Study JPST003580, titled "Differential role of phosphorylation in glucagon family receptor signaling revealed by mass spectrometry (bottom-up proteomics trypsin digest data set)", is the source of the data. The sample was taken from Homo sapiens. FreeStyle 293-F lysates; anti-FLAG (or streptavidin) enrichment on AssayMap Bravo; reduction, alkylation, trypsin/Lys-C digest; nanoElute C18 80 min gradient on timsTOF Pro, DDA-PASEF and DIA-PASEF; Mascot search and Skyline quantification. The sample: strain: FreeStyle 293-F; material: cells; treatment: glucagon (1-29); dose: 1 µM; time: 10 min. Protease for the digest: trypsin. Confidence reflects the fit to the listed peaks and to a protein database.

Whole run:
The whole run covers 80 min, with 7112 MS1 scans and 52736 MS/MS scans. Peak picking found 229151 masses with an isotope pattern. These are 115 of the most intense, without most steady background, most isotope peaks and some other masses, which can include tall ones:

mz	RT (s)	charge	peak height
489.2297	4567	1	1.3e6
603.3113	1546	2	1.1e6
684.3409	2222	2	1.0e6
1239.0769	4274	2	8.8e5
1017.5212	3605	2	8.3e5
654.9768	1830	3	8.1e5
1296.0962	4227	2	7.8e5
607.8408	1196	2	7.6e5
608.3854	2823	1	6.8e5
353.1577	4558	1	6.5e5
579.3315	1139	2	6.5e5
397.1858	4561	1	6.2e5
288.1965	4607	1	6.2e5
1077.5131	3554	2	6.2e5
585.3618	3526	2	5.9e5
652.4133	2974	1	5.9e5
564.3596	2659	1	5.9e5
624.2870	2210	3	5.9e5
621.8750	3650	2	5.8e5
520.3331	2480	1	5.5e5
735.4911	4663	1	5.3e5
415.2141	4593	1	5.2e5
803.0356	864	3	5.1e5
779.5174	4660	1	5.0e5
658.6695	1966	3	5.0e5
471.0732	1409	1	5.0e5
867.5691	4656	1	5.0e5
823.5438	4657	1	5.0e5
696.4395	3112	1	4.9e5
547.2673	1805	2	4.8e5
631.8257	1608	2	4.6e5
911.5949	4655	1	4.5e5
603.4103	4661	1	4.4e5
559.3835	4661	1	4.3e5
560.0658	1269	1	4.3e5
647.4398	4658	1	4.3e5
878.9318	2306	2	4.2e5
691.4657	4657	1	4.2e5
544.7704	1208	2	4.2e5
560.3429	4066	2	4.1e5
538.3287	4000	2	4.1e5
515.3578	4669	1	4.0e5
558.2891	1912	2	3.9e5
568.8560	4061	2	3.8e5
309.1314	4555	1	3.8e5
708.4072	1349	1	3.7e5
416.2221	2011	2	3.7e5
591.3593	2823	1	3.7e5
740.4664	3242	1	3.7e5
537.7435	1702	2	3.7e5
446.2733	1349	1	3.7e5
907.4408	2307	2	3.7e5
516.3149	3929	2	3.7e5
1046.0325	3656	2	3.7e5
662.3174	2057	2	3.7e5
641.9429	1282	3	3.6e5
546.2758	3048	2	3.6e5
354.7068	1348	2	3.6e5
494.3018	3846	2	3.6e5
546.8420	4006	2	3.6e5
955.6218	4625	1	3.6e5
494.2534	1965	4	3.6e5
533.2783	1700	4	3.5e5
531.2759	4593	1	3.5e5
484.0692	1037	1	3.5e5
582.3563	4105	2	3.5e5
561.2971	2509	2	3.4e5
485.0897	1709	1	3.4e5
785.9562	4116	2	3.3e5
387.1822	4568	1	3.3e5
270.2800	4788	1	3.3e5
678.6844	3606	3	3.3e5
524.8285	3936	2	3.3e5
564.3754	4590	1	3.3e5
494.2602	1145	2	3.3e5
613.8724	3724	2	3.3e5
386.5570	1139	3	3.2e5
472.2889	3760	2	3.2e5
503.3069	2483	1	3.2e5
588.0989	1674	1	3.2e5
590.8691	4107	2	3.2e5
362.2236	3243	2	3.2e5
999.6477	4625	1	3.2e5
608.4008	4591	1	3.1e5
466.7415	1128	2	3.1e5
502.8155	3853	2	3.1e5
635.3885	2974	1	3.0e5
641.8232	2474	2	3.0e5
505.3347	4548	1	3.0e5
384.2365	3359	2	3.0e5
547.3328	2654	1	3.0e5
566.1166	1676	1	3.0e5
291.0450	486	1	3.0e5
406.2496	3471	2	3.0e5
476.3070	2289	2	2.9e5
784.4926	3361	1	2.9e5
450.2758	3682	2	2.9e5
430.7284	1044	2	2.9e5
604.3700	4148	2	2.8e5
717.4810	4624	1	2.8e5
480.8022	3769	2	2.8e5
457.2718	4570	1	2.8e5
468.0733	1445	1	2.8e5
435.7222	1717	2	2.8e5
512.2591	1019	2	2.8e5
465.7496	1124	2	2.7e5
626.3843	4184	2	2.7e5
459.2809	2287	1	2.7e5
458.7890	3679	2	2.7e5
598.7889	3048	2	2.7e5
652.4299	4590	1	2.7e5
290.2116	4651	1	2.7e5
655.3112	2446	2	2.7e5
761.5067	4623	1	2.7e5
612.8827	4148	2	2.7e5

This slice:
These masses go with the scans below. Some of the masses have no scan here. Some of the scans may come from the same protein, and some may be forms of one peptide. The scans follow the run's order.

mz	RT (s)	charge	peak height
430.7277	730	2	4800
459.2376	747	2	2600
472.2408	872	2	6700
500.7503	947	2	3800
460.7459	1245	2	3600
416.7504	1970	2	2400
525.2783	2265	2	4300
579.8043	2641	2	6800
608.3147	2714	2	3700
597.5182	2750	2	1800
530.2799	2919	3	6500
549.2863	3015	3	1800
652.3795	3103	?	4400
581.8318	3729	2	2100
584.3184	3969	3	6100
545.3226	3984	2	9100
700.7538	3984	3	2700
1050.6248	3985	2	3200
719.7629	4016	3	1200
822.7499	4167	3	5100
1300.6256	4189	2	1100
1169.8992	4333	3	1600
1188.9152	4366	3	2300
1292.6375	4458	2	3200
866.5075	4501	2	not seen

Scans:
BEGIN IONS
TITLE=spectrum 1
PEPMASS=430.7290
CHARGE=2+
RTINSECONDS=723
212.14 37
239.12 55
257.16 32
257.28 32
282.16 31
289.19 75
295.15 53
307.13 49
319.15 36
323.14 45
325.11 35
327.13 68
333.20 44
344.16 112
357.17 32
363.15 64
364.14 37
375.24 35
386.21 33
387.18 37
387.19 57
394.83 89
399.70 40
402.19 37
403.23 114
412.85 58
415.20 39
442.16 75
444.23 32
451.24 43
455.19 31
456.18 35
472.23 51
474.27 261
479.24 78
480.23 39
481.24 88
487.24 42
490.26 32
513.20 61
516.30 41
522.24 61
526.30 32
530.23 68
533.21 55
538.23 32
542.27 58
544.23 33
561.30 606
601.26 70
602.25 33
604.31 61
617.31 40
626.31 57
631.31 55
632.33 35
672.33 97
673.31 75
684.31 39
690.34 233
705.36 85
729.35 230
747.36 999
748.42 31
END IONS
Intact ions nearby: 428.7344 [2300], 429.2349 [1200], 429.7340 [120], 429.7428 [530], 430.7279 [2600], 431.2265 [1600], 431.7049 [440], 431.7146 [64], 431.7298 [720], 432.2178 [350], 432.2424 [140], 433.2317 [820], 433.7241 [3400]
Explained peaks:
289.19 y3
344.16 int SANA
387.19 b4
403.23 y4
474.27 y5
561.30 y6
672.33 y7-H2O
673.31 y7-NH3
690.34 y7
729.35 y8-H2O
747.36 y8
Putative peptide: LGESANAAK
Estimated confidence: 99%
Also possible: none close

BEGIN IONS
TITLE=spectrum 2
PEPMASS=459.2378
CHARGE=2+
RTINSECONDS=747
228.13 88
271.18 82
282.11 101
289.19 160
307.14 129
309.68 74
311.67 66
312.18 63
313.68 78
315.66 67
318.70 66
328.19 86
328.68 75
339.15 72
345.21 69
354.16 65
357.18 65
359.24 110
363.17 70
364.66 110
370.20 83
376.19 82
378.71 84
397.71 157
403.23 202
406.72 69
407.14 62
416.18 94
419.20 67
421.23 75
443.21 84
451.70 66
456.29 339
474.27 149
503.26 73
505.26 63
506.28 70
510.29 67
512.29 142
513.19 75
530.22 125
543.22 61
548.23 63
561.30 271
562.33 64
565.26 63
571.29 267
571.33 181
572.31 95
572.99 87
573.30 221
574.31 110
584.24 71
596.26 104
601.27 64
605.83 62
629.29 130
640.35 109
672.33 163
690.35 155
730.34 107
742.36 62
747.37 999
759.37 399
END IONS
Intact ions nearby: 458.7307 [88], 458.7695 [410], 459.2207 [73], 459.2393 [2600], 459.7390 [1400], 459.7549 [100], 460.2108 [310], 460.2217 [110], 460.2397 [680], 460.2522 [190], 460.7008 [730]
Compared with scan 1, the neutral mass is about 57.02 Da heavier. The peaks in common include that scan's y3, y4, y5, y6, y7 and y8.
Explained peaks:
228.13 b2
271.18 y3-H2O
289.19 y3
357.18 b3
403.23 y4
474.27 y5
561.30 y6
629.29 b6
672.33 y7-H2O
690.35 y7
730.34 y8-NH3
747.37 y8
Putative peptide: [Carbamidomethyl]-LGESANAAK
Estimated confidence: 85%
Also possible: none close

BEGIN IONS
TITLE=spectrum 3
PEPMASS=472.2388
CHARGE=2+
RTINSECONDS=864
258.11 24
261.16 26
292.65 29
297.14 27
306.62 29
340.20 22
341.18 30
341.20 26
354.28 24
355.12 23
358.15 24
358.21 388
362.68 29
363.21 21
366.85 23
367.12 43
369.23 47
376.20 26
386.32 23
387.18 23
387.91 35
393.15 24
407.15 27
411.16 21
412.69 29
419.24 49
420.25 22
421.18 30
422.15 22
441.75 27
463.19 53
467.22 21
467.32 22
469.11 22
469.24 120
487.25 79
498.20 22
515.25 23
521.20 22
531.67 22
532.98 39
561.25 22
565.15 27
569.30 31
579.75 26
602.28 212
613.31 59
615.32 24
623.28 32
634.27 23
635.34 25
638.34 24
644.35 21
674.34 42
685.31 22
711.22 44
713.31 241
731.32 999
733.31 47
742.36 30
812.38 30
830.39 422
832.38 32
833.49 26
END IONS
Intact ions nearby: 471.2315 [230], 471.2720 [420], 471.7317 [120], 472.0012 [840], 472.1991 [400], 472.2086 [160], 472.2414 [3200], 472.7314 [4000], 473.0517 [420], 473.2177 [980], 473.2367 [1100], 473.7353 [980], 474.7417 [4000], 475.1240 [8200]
Explained peaks:
261.16 y2
340.20 y3-H2O
341.18 y3-NH3
358.21 y3
469.24 y4-H2O
487.25 y4
602.28 y5
713.31 y6-H2O
731.32 y6
812.38 y7-H2O
830.39 y7
Putative peptide: IVEDEPNK
Estimated confidence: 99%
Also possible: none close

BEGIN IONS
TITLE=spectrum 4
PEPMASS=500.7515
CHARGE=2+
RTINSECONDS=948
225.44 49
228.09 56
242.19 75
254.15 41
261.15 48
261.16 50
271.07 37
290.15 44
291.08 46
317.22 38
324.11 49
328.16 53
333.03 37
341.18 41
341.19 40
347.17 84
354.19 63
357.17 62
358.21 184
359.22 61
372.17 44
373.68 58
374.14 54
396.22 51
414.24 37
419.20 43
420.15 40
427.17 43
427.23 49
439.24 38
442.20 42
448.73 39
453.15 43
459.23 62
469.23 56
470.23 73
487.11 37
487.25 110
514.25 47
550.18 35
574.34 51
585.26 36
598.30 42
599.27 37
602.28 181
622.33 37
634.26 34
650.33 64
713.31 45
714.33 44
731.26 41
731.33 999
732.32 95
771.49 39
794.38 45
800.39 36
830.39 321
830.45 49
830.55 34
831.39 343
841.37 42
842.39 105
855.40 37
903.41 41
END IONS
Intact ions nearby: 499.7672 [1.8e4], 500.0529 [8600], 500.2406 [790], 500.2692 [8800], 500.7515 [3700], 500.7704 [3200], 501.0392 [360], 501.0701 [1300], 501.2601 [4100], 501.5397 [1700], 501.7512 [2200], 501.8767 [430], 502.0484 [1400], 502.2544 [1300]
Against scan 3, the neutral mass is about 57.03 Da heavier. Recurring here: that scan's y2, y3, y4, y5, y6 and y7.
Explained peaks:
242.19 a2
261.16 y2
341.19 y3-NH3
358.21 y3
470.23 y4-NH3
487.25 y4
514.25 b4
585.26 y5-NH3
602.28 y5
713.31 y6-H2O
731.33 y6
830.39 y7
831.39 y7 iso1
Putative peptide: [Carbamidomethyl]-IVEDEPNK
Estimated confidence: 90%
Also possible: none close

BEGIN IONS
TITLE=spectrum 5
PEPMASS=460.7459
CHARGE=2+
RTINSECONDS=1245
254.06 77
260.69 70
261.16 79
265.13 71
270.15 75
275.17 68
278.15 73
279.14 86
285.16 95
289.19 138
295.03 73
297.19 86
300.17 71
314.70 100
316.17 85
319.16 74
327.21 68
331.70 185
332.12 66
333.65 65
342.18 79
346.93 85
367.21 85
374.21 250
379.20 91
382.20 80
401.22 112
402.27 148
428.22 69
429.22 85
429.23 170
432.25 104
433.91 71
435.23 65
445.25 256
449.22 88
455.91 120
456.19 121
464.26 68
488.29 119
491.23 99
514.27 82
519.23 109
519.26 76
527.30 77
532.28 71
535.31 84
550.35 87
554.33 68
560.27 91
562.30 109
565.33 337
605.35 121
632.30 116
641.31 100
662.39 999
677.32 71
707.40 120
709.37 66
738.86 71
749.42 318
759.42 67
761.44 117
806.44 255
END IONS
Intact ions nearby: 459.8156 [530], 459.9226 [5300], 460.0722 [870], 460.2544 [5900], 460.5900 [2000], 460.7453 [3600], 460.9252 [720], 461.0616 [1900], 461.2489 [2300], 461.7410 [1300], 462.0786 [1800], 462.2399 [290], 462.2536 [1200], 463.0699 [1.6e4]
Explained peaks:
289.19 y3
331.70 y6++
374.21 int PYI
402.27 y4
445.25 int PYIA
565.33 y5
632.30 b6
662.39 y6
749.42 y7
806.44 y8
Putative peptide: [Carbamidomethyl]-GGSPYIAAK
Estimated confidence: 85%
Also possible: none close

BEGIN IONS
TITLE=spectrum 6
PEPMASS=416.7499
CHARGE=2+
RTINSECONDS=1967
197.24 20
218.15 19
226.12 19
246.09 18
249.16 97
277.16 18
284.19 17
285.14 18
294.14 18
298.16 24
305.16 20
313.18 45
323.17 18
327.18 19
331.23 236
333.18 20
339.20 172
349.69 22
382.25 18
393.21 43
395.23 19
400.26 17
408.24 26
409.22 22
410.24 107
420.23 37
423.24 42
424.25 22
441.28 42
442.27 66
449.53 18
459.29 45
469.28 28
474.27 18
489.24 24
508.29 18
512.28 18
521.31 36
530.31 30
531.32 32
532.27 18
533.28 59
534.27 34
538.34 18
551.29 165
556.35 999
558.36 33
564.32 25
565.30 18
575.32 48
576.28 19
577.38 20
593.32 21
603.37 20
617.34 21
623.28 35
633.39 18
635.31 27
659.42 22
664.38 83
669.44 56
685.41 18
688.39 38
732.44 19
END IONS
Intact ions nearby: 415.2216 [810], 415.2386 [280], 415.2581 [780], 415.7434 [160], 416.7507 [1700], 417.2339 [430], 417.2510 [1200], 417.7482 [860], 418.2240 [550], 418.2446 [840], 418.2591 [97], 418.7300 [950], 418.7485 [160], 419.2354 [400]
Explained peaks:
218.15 y2
249.16 a2
331.23 y3
339.20 int LPQ
408.24 prec-NH3++
410.24 int PQLA
441.28 y4-H2O
442.27 y4-NH3
459.29 y4
556.35 y5
669.44 y6
Putative peptide: YLPQLAK
Estimated confidence: 98%
Also possible: none close

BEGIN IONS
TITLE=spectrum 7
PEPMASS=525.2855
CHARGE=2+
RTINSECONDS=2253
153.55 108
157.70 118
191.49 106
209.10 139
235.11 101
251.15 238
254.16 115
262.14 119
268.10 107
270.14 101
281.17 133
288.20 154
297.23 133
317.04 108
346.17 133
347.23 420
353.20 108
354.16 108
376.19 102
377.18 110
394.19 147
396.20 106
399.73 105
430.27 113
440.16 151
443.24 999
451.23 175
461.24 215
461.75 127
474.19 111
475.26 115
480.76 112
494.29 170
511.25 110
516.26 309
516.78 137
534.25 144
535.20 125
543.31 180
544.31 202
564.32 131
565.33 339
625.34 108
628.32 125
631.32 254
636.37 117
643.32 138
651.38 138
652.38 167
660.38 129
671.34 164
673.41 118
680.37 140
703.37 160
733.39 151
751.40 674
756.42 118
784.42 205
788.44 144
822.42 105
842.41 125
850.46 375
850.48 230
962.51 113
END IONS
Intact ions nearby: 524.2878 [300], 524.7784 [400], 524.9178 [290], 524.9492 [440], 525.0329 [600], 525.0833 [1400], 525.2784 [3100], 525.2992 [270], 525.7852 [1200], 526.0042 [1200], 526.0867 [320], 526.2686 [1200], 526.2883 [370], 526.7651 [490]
Explained peaks:
347.23 y3
480.76 y9-H2O++
494.29 y4
565.33 y5
733.39 y7-H2O
751.40 y7
850.46 y8
Putative peptide: AQVADAFLSK
Estimated confidence: 99%
Also possible: none close

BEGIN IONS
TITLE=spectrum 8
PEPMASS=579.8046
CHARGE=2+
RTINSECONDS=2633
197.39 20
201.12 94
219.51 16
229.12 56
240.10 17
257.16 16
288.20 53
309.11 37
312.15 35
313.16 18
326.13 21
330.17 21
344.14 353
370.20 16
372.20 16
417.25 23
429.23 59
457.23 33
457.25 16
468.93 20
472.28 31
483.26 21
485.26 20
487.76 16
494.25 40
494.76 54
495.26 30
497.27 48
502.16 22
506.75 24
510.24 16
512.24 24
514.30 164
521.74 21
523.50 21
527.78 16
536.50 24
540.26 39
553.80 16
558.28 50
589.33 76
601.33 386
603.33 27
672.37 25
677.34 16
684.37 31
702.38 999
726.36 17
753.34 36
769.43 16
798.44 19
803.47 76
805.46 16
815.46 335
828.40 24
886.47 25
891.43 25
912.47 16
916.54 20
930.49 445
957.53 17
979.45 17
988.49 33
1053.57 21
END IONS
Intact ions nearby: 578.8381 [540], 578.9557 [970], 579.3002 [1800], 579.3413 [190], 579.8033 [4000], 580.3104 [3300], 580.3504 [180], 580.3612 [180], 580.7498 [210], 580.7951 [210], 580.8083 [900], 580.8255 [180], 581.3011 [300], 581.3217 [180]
Explained peaks:
201.12 a2
229.12 b2
288.20 y2
312.15 int DIT-H2O
326.13 b3-H2O
330.17 int DIT
344.14 b3
417.25 y3
429.23 a4
457.23 b4
497.27 y4-NH3
514.30 y4
540.26 b5-H2O
558.28 b5
601.33 y5
684.37 y6-H2O
702.38 y6
798.44 y7-NH3
815.46 y7
912.47 y8-H2O
930.49 y8
Putative peptide: DLDITSPELR
Estimated confidence: 99%
Also possible: none close

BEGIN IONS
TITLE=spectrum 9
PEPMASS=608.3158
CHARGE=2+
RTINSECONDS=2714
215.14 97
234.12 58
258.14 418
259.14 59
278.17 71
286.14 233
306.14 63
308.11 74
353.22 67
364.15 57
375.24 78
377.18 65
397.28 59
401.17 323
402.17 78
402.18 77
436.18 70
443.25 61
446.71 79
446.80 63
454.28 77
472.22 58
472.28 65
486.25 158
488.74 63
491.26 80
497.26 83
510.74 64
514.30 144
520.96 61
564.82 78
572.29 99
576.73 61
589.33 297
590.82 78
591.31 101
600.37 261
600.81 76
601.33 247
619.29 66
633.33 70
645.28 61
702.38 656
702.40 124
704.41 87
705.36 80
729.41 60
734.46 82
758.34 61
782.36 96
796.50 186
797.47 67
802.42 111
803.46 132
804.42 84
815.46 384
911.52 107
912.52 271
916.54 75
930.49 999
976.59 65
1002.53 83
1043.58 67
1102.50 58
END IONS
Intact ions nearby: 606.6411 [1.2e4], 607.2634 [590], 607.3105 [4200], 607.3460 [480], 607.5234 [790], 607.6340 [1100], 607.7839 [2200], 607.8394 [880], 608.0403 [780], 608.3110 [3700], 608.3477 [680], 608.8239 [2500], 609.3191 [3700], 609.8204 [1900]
Compared with scan 8, this peptide measures about 57.02 Da heavier. Recurring here: scan 8's y4, y5, y6, y7 and y8. Shifted by that mass: scan 8's b2 to 286.14, b3 to 401.17.
Explained peaks:
215.14 int IT
258.14 a2
286.14 b2
401.17 b3
443.25 int LDIT
514.30 y4
601.33 y5
702.38 y6
797.47 y7-H2O
815.46 y7
930.49 y8
1043.58 y9
Putative peptide: [Carbamidomethyl]-DLDITSPELR
Estimated confidence: 75%
Also possible: D[Carbamidomethyl]LDITSPELR (10%)

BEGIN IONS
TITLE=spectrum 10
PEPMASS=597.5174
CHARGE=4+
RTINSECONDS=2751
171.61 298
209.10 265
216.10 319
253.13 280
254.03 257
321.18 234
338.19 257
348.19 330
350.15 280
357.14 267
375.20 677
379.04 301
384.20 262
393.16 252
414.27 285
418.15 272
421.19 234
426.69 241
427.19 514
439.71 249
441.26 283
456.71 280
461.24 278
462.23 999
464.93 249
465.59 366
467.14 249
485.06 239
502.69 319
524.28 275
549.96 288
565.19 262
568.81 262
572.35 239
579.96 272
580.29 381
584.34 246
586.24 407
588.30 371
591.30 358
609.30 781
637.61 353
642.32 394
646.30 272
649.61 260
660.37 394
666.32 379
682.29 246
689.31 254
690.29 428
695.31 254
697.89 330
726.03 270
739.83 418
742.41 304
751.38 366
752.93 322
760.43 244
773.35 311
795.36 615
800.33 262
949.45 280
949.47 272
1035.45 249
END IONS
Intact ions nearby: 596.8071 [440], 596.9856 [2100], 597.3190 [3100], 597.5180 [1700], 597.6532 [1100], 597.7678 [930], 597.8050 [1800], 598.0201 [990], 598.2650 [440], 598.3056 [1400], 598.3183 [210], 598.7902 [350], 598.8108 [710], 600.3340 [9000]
Explained peaks:
375.20 b3
462.23 y4
591.30 y5-H2O
609.30 y5
795.36 y7
1035.45 y9-H2O
Putative peptide: [Carbamidomethyl]-AFVHWYVGEGMEEGEFSEAR
Estimated confidence: 25%
Also possible: AFVH[Carbamidomethyl]WYVGEGMEEGEFSEAR (5%)

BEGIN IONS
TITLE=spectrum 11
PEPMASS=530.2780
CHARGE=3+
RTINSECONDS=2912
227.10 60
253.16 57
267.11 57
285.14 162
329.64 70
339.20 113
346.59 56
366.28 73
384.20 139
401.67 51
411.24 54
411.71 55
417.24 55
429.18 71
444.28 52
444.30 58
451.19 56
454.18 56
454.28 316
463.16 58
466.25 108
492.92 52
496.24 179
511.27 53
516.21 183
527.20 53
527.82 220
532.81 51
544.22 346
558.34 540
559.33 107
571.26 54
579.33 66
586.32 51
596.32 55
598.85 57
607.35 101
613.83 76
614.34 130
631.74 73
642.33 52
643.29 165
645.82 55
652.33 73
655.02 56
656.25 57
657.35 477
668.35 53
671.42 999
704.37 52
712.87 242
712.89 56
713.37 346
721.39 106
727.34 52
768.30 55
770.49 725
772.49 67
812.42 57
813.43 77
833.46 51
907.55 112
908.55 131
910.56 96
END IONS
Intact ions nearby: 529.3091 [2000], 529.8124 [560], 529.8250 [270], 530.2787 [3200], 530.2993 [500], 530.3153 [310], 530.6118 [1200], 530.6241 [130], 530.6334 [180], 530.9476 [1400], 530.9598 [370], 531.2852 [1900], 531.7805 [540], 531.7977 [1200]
Explained peaks:
285.14 int FH
384.20 int FHV
401.67 b7-NH3++
444.30 y4
451.19 b8-NH3++
454.28 y8++
527.82 y9++
558.34 y5
613.83 y11++
657.35 y12++
671.42 y6
712.87 y13-NH3++
713.37 y13-NH3++ iso1
721.39 y13++
770.49 y7
907.55 y8
Putative peptide: FQSGDFHVINGVLR
Estimated confidence: 99%
Also possible: none close

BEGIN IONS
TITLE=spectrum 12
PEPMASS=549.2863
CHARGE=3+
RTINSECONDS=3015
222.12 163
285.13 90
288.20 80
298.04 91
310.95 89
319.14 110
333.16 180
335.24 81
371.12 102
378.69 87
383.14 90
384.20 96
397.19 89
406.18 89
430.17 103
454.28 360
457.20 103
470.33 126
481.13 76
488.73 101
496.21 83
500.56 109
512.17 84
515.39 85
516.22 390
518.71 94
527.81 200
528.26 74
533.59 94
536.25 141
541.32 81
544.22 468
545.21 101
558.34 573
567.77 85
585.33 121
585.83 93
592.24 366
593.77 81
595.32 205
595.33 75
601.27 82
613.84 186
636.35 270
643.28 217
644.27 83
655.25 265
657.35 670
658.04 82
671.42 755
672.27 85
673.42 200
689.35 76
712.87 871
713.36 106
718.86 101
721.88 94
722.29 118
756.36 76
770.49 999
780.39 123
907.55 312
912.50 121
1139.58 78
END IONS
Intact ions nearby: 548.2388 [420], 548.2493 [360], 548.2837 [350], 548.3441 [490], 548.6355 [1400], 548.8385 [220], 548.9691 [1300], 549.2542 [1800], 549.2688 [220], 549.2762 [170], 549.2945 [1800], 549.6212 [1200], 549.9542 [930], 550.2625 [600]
Relative to scan 11, this peptide measures about 57.02 Da heavier. Shared peaks include that scan's y5, y6, y7, y8, y8++, y9++, y11++ and y12++.
Explained peaks:
285.13 int FH
288.20 y2
333.16 b2
430.17 b7-NH3++
454.28 y8++
527.81 y9++
536.25 b9-NH3++
558.34 y5
585.33 y10++
592.24 b5
613.84 y11++
657.35 y12++
671.42 y6
712.87 y13-NH3++
722.29 b6-NH3
770.49 y7
907.55 y8
Putative peptide: [Carbamidomethyl]-FQSGDFHVINGVLR
Estimated confidence: 70%
Also possible: none close

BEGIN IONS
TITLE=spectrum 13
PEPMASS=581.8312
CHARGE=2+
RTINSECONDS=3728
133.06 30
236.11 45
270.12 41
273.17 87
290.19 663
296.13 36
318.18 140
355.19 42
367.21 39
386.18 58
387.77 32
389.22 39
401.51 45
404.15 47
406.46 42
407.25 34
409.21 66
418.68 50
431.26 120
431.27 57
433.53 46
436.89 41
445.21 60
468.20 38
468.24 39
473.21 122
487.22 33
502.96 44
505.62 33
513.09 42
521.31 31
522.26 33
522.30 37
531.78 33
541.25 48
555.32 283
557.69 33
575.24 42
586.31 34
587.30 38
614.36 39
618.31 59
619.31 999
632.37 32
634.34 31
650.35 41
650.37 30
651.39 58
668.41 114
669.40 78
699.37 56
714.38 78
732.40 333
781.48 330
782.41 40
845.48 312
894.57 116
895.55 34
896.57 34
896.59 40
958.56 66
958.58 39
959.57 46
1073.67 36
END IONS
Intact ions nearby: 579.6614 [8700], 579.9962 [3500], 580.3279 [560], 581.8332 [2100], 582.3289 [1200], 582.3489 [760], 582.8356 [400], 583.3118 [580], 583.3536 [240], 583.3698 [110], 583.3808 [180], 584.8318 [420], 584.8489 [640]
Explained peaks:
290.19 a2
318.18 b2
389.22 y3-H2O
431.27 b3
473.21 int LPDM[Oxidation]
522.26 y4
555.32 y5-CH4SO
619.31 y5
714.38 y6-H2O
732.40 y6
781.48 y7-CH4SO
845.48 y7
894.57 y8-CH4SO
958.56 y8
Putative peptide: [Carbamidomethyl]-FLILPDM[Oxidation]LK
Estimated confidence: 85%
Also possible: none close

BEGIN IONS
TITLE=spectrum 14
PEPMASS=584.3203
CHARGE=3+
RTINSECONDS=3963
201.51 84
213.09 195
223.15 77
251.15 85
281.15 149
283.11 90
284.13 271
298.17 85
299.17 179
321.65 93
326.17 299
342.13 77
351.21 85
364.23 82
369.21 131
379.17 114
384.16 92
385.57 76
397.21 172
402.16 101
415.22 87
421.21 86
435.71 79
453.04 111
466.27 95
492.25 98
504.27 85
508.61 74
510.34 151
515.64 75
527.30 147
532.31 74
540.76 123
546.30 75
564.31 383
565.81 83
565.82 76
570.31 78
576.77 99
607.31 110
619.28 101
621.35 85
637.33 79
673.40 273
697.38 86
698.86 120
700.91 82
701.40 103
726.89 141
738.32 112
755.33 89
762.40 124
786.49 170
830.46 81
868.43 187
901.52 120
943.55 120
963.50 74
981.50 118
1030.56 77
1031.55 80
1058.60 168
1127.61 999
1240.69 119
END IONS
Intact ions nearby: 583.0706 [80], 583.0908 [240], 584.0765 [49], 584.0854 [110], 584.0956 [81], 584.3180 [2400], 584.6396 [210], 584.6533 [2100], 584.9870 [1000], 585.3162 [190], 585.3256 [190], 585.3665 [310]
Explained peaks:
299.17 b3
326.17 int PDL
364.23 int HLI
397.21 int LAPD
508.61 y13+++
510.34 y4
527.30 int LYHL
546.30 y14+++
564.31 y9++
673.40 y5
726.89 y12++
762.40 y13++
786.49 y6
901.52 y7
1030.56 y8
1127.61 y9
1240.69 y10
Putative peptide: [Carbamidomethyl]-GLAPDLPEDLYHLIK
Estimated confidence: 65%
Also possible: none close

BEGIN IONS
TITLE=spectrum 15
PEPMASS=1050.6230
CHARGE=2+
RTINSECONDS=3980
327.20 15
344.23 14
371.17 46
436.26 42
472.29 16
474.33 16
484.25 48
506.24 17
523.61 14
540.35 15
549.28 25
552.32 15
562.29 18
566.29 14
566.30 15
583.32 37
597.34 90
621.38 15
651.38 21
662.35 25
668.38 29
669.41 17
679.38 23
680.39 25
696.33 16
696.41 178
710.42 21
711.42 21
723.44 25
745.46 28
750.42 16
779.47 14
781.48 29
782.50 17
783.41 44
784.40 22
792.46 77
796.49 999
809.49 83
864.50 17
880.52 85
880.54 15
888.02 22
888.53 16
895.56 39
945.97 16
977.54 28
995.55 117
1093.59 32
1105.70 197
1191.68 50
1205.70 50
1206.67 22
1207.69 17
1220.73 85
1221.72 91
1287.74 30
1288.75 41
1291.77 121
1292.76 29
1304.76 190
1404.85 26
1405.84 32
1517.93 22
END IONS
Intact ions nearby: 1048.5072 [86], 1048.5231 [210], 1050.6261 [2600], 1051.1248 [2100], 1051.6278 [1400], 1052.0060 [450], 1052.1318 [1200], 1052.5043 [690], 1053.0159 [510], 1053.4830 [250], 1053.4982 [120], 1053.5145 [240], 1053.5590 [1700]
Explained peaks:
327.20 b3
371.17 int NQQ
474.33 y4
484.25 int NQQL
566.29 b5-NH3
583.32 b5
679.38 b6-NH3
696.41 b6
779.47 y7-NH3
792.46 b7-NH3
796.49 y7
809.49 b7
880.52 b8
895.56 y8
977.54 b9-H2O
995.55 b9
1105.70 y10
1205.70 b11
1220.73 y11
1221.72 y11 iso1
1287.74 b12-NH3
1288.75 b12-NH3 iso1
1291.77 y12
1304.76 b12
1404.85 y13
1405.84 y13 iso1
1517.93 y14
Putative peptide: LVNQQLLADPLVPPQLTIK
Estimated confidence: 99%
Also possible: none close

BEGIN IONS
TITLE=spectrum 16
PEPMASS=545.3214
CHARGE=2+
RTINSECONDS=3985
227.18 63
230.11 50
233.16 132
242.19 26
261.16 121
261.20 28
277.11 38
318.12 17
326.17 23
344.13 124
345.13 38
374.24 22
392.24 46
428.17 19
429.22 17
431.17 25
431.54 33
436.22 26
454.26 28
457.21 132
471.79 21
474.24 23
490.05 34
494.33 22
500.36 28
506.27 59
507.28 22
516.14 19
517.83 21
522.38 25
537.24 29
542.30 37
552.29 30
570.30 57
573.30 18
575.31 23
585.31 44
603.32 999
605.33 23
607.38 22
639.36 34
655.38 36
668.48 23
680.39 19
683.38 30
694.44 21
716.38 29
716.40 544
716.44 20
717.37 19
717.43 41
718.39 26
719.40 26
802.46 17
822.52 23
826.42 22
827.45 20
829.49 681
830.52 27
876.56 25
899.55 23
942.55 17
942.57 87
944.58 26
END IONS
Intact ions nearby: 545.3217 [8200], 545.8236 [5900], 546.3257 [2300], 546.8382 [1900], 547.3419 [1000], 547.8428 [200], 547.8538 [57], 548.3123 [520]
Explained peaks:
227.18 int LI
233.16 a2
242.19 y2-H2O
261.16 b2
326.17 int LPD
344.13 int PDM
374.24 b3
457.21 int LPDM
471.79 y8++
585.31 y5-H2O
603.32 y5
716.40 y6
829.49 y7
942.57 y8
Putative peptide: FLILPDMLK
Estimated confidence: 99%
Also possible: none close

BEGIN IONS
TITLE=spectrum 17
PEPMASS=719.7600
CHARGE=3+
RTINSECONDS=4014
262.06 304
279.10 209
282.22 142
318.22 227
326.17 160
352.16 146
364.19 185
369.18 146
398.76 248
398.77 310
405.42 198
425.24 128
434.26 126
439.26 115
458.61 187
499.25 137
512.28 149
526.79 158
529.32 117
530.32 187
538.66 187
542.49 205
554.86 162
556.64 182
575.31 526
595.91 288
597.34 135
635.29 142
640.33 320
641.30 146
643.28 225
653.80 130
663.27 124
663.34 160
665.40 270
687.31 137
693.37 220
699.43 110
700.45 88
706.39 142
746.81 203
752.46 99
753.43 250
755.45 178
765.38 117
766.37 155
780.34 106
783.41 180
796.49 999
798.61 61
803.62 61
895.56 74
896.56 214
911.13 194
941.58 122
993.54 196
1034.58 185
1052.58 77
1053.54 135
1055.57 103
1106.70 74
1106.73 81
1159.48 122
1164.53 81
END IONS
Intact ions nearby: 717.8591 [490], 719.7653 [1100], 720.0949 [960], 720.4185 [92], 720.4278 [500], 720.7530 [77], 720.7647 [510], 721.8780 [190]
Explained peaks:
326.17 int DPL
398.76 y7++
425.24 int DPLV
512.28 b4
640.33 b5
699.43 y6
753.43 b6
796.49 y7
895.56 y8
1034.58 b9-H2O
1052.58 b9
Putative peptide: [Carbamidomethyl]-LVNQQLLADPLVPPQLTIK
Estimated confidence: 40%
Also possible: none close

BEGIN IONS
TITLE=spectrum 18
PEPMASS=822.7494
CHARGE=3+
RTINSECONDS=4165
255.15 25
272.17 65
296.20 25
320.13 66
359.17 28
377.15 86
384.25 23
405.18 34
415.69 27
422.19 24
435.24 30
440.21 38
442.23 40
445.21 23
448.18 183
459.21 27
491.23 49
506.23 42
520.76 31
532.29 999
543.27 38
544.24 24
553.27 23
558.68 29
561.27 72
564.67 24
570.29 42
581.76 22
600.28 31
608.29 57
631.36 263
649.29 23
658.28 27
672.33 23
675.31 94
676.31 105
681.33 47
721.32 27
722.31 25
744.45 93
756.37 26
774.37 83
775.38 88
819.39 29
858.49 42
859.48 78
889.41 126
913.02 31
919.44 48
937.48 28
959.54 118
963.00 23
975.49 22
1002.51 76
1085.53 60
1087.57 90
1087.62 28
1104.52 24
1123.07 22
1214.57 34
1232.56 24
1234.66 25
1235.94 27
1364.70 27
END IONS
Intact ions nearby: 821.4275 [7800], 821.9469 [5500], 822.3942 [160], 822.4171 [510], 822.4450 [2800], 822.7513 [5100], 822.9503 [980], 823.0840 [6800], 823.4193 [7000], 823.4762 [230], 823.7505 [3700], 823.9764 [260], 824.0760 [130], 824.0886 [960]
Explained peaks:
255.15 y2-NH3
272.17 y2
320.13 b2
377.15 b3
435.24 y3
442.23 int LNVD
448.18 b4
459.21 int DLTE
491.23 int FQTN
506.23 int TEFQ
532.29 y4
561.27 b5
631.36 y5
658.28 b6-NH3
675.31 b6
744.45 y6
756.37 b7-H2O
774.37 b7
858.49 y7
889.41 b8
959.54 y8
1002.51 b9
1085.53 b10-H2O
1087.57 y9
1123.07 y20-NH3++
1214.57 b11-H2O
1234.66 y10
Putative peptide: [Carbamidomethyl]-FDGALNVDLTEFQTNLVPYPR
Estimated confidence: 70%
Also possible: none close

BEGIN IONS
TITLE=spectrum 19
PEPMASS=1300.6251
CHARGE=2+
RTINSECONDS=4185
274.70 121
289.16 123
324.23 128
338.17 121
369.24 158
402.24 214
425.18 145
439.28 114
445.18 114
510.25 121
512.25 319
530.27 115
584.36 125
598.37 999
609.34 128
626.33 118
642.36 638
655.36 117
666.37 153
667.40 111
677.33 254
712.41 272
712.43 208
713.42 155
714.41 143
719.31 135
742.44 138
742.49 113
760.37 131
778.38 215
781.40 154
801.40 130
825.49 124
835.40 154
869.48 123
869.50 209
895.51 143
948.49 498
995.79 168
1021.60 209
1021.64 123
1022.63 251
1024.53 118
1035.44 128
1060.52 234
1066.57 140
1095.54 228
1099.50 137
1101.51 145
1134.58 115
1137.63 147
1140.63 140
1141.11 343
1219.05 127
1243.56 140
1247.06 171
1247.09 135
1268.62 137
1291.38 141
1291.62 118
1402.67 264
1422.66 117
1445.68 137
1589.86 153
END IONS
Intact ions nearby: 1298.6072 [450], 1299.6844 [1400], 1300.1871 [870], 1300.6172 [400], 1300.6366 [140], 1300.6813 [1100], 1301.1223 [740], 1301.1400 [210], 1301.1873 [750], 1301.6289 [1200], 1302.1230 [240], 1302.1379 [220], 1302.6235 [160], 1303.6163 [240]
Explained peaks:
510.25 y4
677.33 b6
760.37 b7-H2O
778.38 b7
835.40 b8
948.49 b9
1060.52 y19++
1095.54 b10
1099.50 y9
1134.58 y10-CH4SO
1268.62 prec-CH4SO++
1291.62 prec-H2O++
1402.67 b13
Putative peptide: FFEGPVTGIFSGYVNSM[Oxidation]LQEYAK
Estimated confidence: 90%
Also possible: none close
Likely also present: FGNPLLVQDVESYDPVLNPVLNR, charge 2, m/z 1299.68; its peaks: y2 289.16, y3 402.24, y5 598.37, b6 642.36, y6 712.41, y7 825.49

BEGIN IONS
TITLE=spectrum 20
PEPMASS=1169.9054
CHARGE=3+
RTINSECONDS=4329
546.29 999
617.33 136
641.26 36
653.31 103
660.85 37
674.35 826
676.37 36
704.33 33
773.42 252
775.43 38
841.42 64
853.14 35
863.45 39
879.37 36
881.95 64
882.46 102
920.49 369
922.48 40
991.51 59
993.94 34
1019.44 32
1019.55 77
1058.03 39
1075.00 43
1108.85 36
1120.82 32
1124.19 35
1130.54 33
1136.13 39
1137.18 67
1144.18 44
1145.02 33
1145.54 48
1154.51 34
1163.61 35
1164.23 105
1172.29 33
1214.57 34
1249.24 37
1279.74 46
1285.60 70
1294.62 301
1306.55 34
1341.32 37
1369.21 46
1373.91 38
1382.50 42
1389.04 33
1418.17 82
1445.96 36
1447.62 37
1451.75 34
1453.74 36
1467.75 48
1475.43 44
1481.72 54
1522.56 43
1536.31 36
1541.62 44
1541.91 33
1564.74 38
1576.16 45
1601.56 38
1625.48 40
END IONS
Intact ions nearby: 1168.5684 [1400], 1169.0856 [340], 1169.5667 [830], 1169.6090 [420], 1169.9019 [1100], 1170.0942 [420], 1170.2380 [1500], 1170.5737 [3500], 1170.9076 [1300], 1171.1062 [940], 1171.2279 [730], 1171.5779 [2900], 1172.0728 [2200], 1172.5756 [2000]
Explained peaks:
546.29 y6
617.33 y7
653.31 b5
674.35 y8
773.42 y9
863.45 b7
920.49 y10
991.51 b8
1019.55 y11
1164.23 prec-NH3+++
1564.74 y16
Putative peptide: FPFFNPIQTQVFNTVYNSDDNVFVGAPTGSGK
Estimated confidence: 90%
Also possible: none close

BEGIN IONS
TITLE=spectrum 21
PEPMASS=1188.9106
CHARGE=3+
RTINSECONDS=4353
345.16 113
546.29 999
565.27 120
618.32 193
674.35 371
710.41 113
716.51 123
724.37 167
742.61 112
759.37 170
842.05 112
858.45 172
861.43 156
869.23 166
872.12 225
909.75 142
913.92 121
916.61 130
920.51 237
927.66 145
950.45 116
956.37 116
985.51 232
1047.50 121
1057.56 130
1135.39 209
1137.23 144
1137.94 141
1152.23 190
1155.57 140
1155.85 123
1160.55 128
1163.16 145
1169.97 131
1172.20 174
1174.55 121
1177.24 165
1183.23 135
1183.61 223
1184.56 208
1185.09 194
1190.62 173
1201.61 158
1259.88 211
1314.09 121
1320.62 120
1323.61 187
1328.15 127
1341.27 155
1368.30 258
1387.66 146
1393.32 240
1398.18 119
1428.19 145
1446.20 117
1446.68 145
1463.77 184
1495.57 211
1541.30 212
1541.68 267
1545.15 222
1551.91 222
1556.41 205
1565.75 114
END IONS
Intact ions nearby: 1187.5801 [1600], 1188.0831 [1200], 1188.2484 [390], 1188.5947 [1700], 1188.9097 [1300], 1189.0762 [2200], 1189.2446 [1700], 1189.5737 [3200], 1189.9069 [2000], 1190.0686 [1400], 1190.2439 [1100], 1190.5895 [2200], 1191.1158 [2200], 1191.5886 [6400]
Explained peaks:
546.29 y6
674.35 y8
913.92 y18++
1183.23 prec-NH3+++
1428.19 y27++
Putative peptide: [Carbamidomethyl]-FPFFNPIQTQVFNTVYNSDDNVFVGAPTGSGK
Estimated confidence: 25%
Also possible: none close

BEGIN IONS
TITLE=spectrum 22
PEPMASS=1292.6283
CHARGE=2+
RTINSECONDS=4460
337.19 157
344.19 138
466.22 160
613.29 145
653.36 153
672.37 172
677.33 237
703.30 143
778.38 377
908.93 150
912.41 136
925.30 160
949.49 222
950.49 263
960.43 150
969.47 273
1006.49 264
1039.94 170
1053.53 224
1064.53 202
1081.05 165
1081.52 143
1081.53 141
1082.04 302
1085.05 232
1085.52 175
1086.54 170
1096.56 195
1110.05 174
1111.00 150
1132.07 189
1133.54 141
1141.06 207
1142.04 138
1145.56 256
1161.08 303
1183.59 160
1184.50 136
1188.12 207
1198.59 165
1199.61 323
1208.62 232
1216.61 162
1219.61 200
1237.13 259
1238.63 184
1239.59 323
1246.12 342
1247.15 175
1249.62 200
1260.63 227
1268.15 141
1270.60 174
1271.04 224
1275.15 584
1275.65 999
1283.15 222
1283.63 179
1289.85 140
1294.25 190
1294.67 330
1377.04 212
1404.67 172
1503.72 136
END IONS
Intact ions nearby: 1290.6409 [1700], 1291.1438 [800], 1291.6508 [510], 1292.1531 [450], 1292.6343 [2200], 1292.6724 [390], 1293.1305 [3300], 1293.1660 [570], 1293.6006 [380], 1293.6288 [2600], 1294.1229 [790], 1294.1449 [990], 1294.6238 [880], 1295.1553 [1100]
Explained peaks:
677.33 b6
778.38 b7
969.47 y8
1081.05 y20++
1145.56 y21++
1239.59 b12
1283.63 prec-H2O++
Putative peptide: FFEGPVTGIFSGYVNSMLQEYAK
Estimated confidence: 90%
Also possible: none close

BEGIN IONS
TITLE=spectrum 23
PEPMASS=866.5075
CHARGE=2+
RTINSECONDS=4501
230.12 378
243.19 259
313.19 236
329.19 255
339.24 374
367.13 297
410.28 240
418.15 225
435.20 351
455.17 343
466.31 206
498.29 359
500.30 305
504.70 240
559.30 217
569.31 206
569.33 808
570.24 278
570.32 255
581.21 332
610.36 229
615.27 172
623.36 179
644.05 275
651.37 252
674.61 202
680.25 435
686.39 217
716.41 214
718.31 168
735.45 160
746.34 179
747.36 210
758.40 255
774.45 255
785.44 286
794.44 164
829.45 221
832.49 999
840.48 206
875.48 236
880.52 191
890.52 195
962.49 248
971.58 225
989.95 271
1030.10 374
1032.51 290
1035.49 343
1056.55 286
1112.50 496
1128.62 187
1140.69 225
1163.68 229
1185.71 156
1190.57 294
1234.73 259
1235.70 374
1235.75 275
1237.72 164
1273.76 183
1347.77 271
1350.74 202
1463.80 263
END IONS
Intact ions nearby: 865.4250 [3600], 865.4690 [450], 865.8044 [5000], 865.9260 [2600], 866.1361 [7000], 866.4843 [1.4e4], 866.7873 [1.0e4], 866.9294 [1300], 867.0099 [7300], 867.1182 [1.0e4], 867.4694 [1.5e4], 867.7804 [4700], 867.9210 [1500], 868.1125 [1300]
Explained peaks:
498.29 b4
500.30 y9-NH3++
569.33 b5
716.41 b6
735.45 y6
832.49 y7
1163.68 y10
1234.73 y11
Putative peptide: [Carbamidomethyl]-LVLDAFALPLTNLFK
Estimated confidence: 40%
Also possible: none close

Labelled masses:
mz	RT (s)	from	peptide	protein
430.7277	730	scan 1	LGESANAAK	SFXN1
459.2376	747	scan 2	[Carbamidomethyl]-LGESANAAK	SFXN1
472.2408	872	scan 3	IVEDEPNK	CSE1L
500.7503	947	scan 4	[Carbamidomethyl]-IVEDEPNK	CSE1L
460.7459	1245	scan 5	[Carbamidomethyl]-GGSPYIAAK	DNAJC19
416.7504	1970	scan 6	YLPQLAK	GCDH (or a close relative)
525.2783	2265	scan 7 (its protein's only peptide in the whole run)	AQVADAFLSK	COG6 (rests on one peptide)
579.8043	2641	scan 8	DLDITSPELR	TRIM21
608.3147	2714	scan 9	[Carbamidomethyl]-DLDITSPELR (site uncertain)	TRIM21
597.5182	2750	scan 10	[Carbamidomethyl]-AFVHWYVGEGMEEGEFSEAR (only a guess)	TUBA1A (or a close relative), if the peptide is right
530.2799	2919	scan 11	FQSGDFHVINGVLR	CSE1L
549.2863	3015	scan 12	[Carbamidomethyl]-FQSGDFHVINGVLR (uncertain)	CSE1L, if the peptide is right
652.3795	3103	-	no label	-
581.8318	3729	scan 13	[Carbamidomethyl]-FLILPDM[Oxidation]LK	SNRPD3
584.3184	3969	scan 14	[Carbamidomethyl]-GLAPDLPEDLYHLIK (uncertain)	RPS13, if the peptide is right
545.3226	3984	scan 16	FLILPDMLK	SNRPD3
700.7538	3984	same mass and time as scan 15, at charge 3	LVNQQLLADPLVPPQLTIK	NDUFS1
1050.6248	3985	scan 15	LVNQQLLADPLVPPQLTIK	NDUFS1
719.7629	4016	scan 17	[Carbamidomethyl]-LVNQQLLADPLVPPQLTIK (only a guess)	NDUFS1, if the peptide is right
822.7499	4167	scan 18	[Carbamidomethyl]-FDGALNVDLTEFQTNLVPYPR (uncertain)	TUBA1A (or a close relative), if the peptide is right
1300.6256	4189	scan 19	FFEGPVTGIFSGYVNSM[Oxidation]LQEYAK	CSE1L
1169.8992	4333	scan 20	FPFFNPIQTQVFNTVYNSDDNVFVGAPTGSGK	SNRNP200
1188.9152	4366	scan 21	[Carbamidomethyl]-FPFFNPIQTQVFNTVYNSDDNVFVGAPTGSGK (only a guess)	SNRNP200, if the peptide is right
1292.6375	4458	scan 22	FFEGPVTGIFSGYVNSMLQEYAK	CSE1L
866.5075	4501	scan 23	[Carbamidomethyl]-LVLDAFALPLTNLFK (only a guess)	CSE1L, if the peptide is right

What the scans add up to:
- Scans 3, 4, 11, 19 and 22: 3 peptides of Exportin-2 (CSE1L, P55060). These scans cover residues 76-83, 138-151 and 396-418 of its 971 residues. Scans 12 and 23 may belong here too.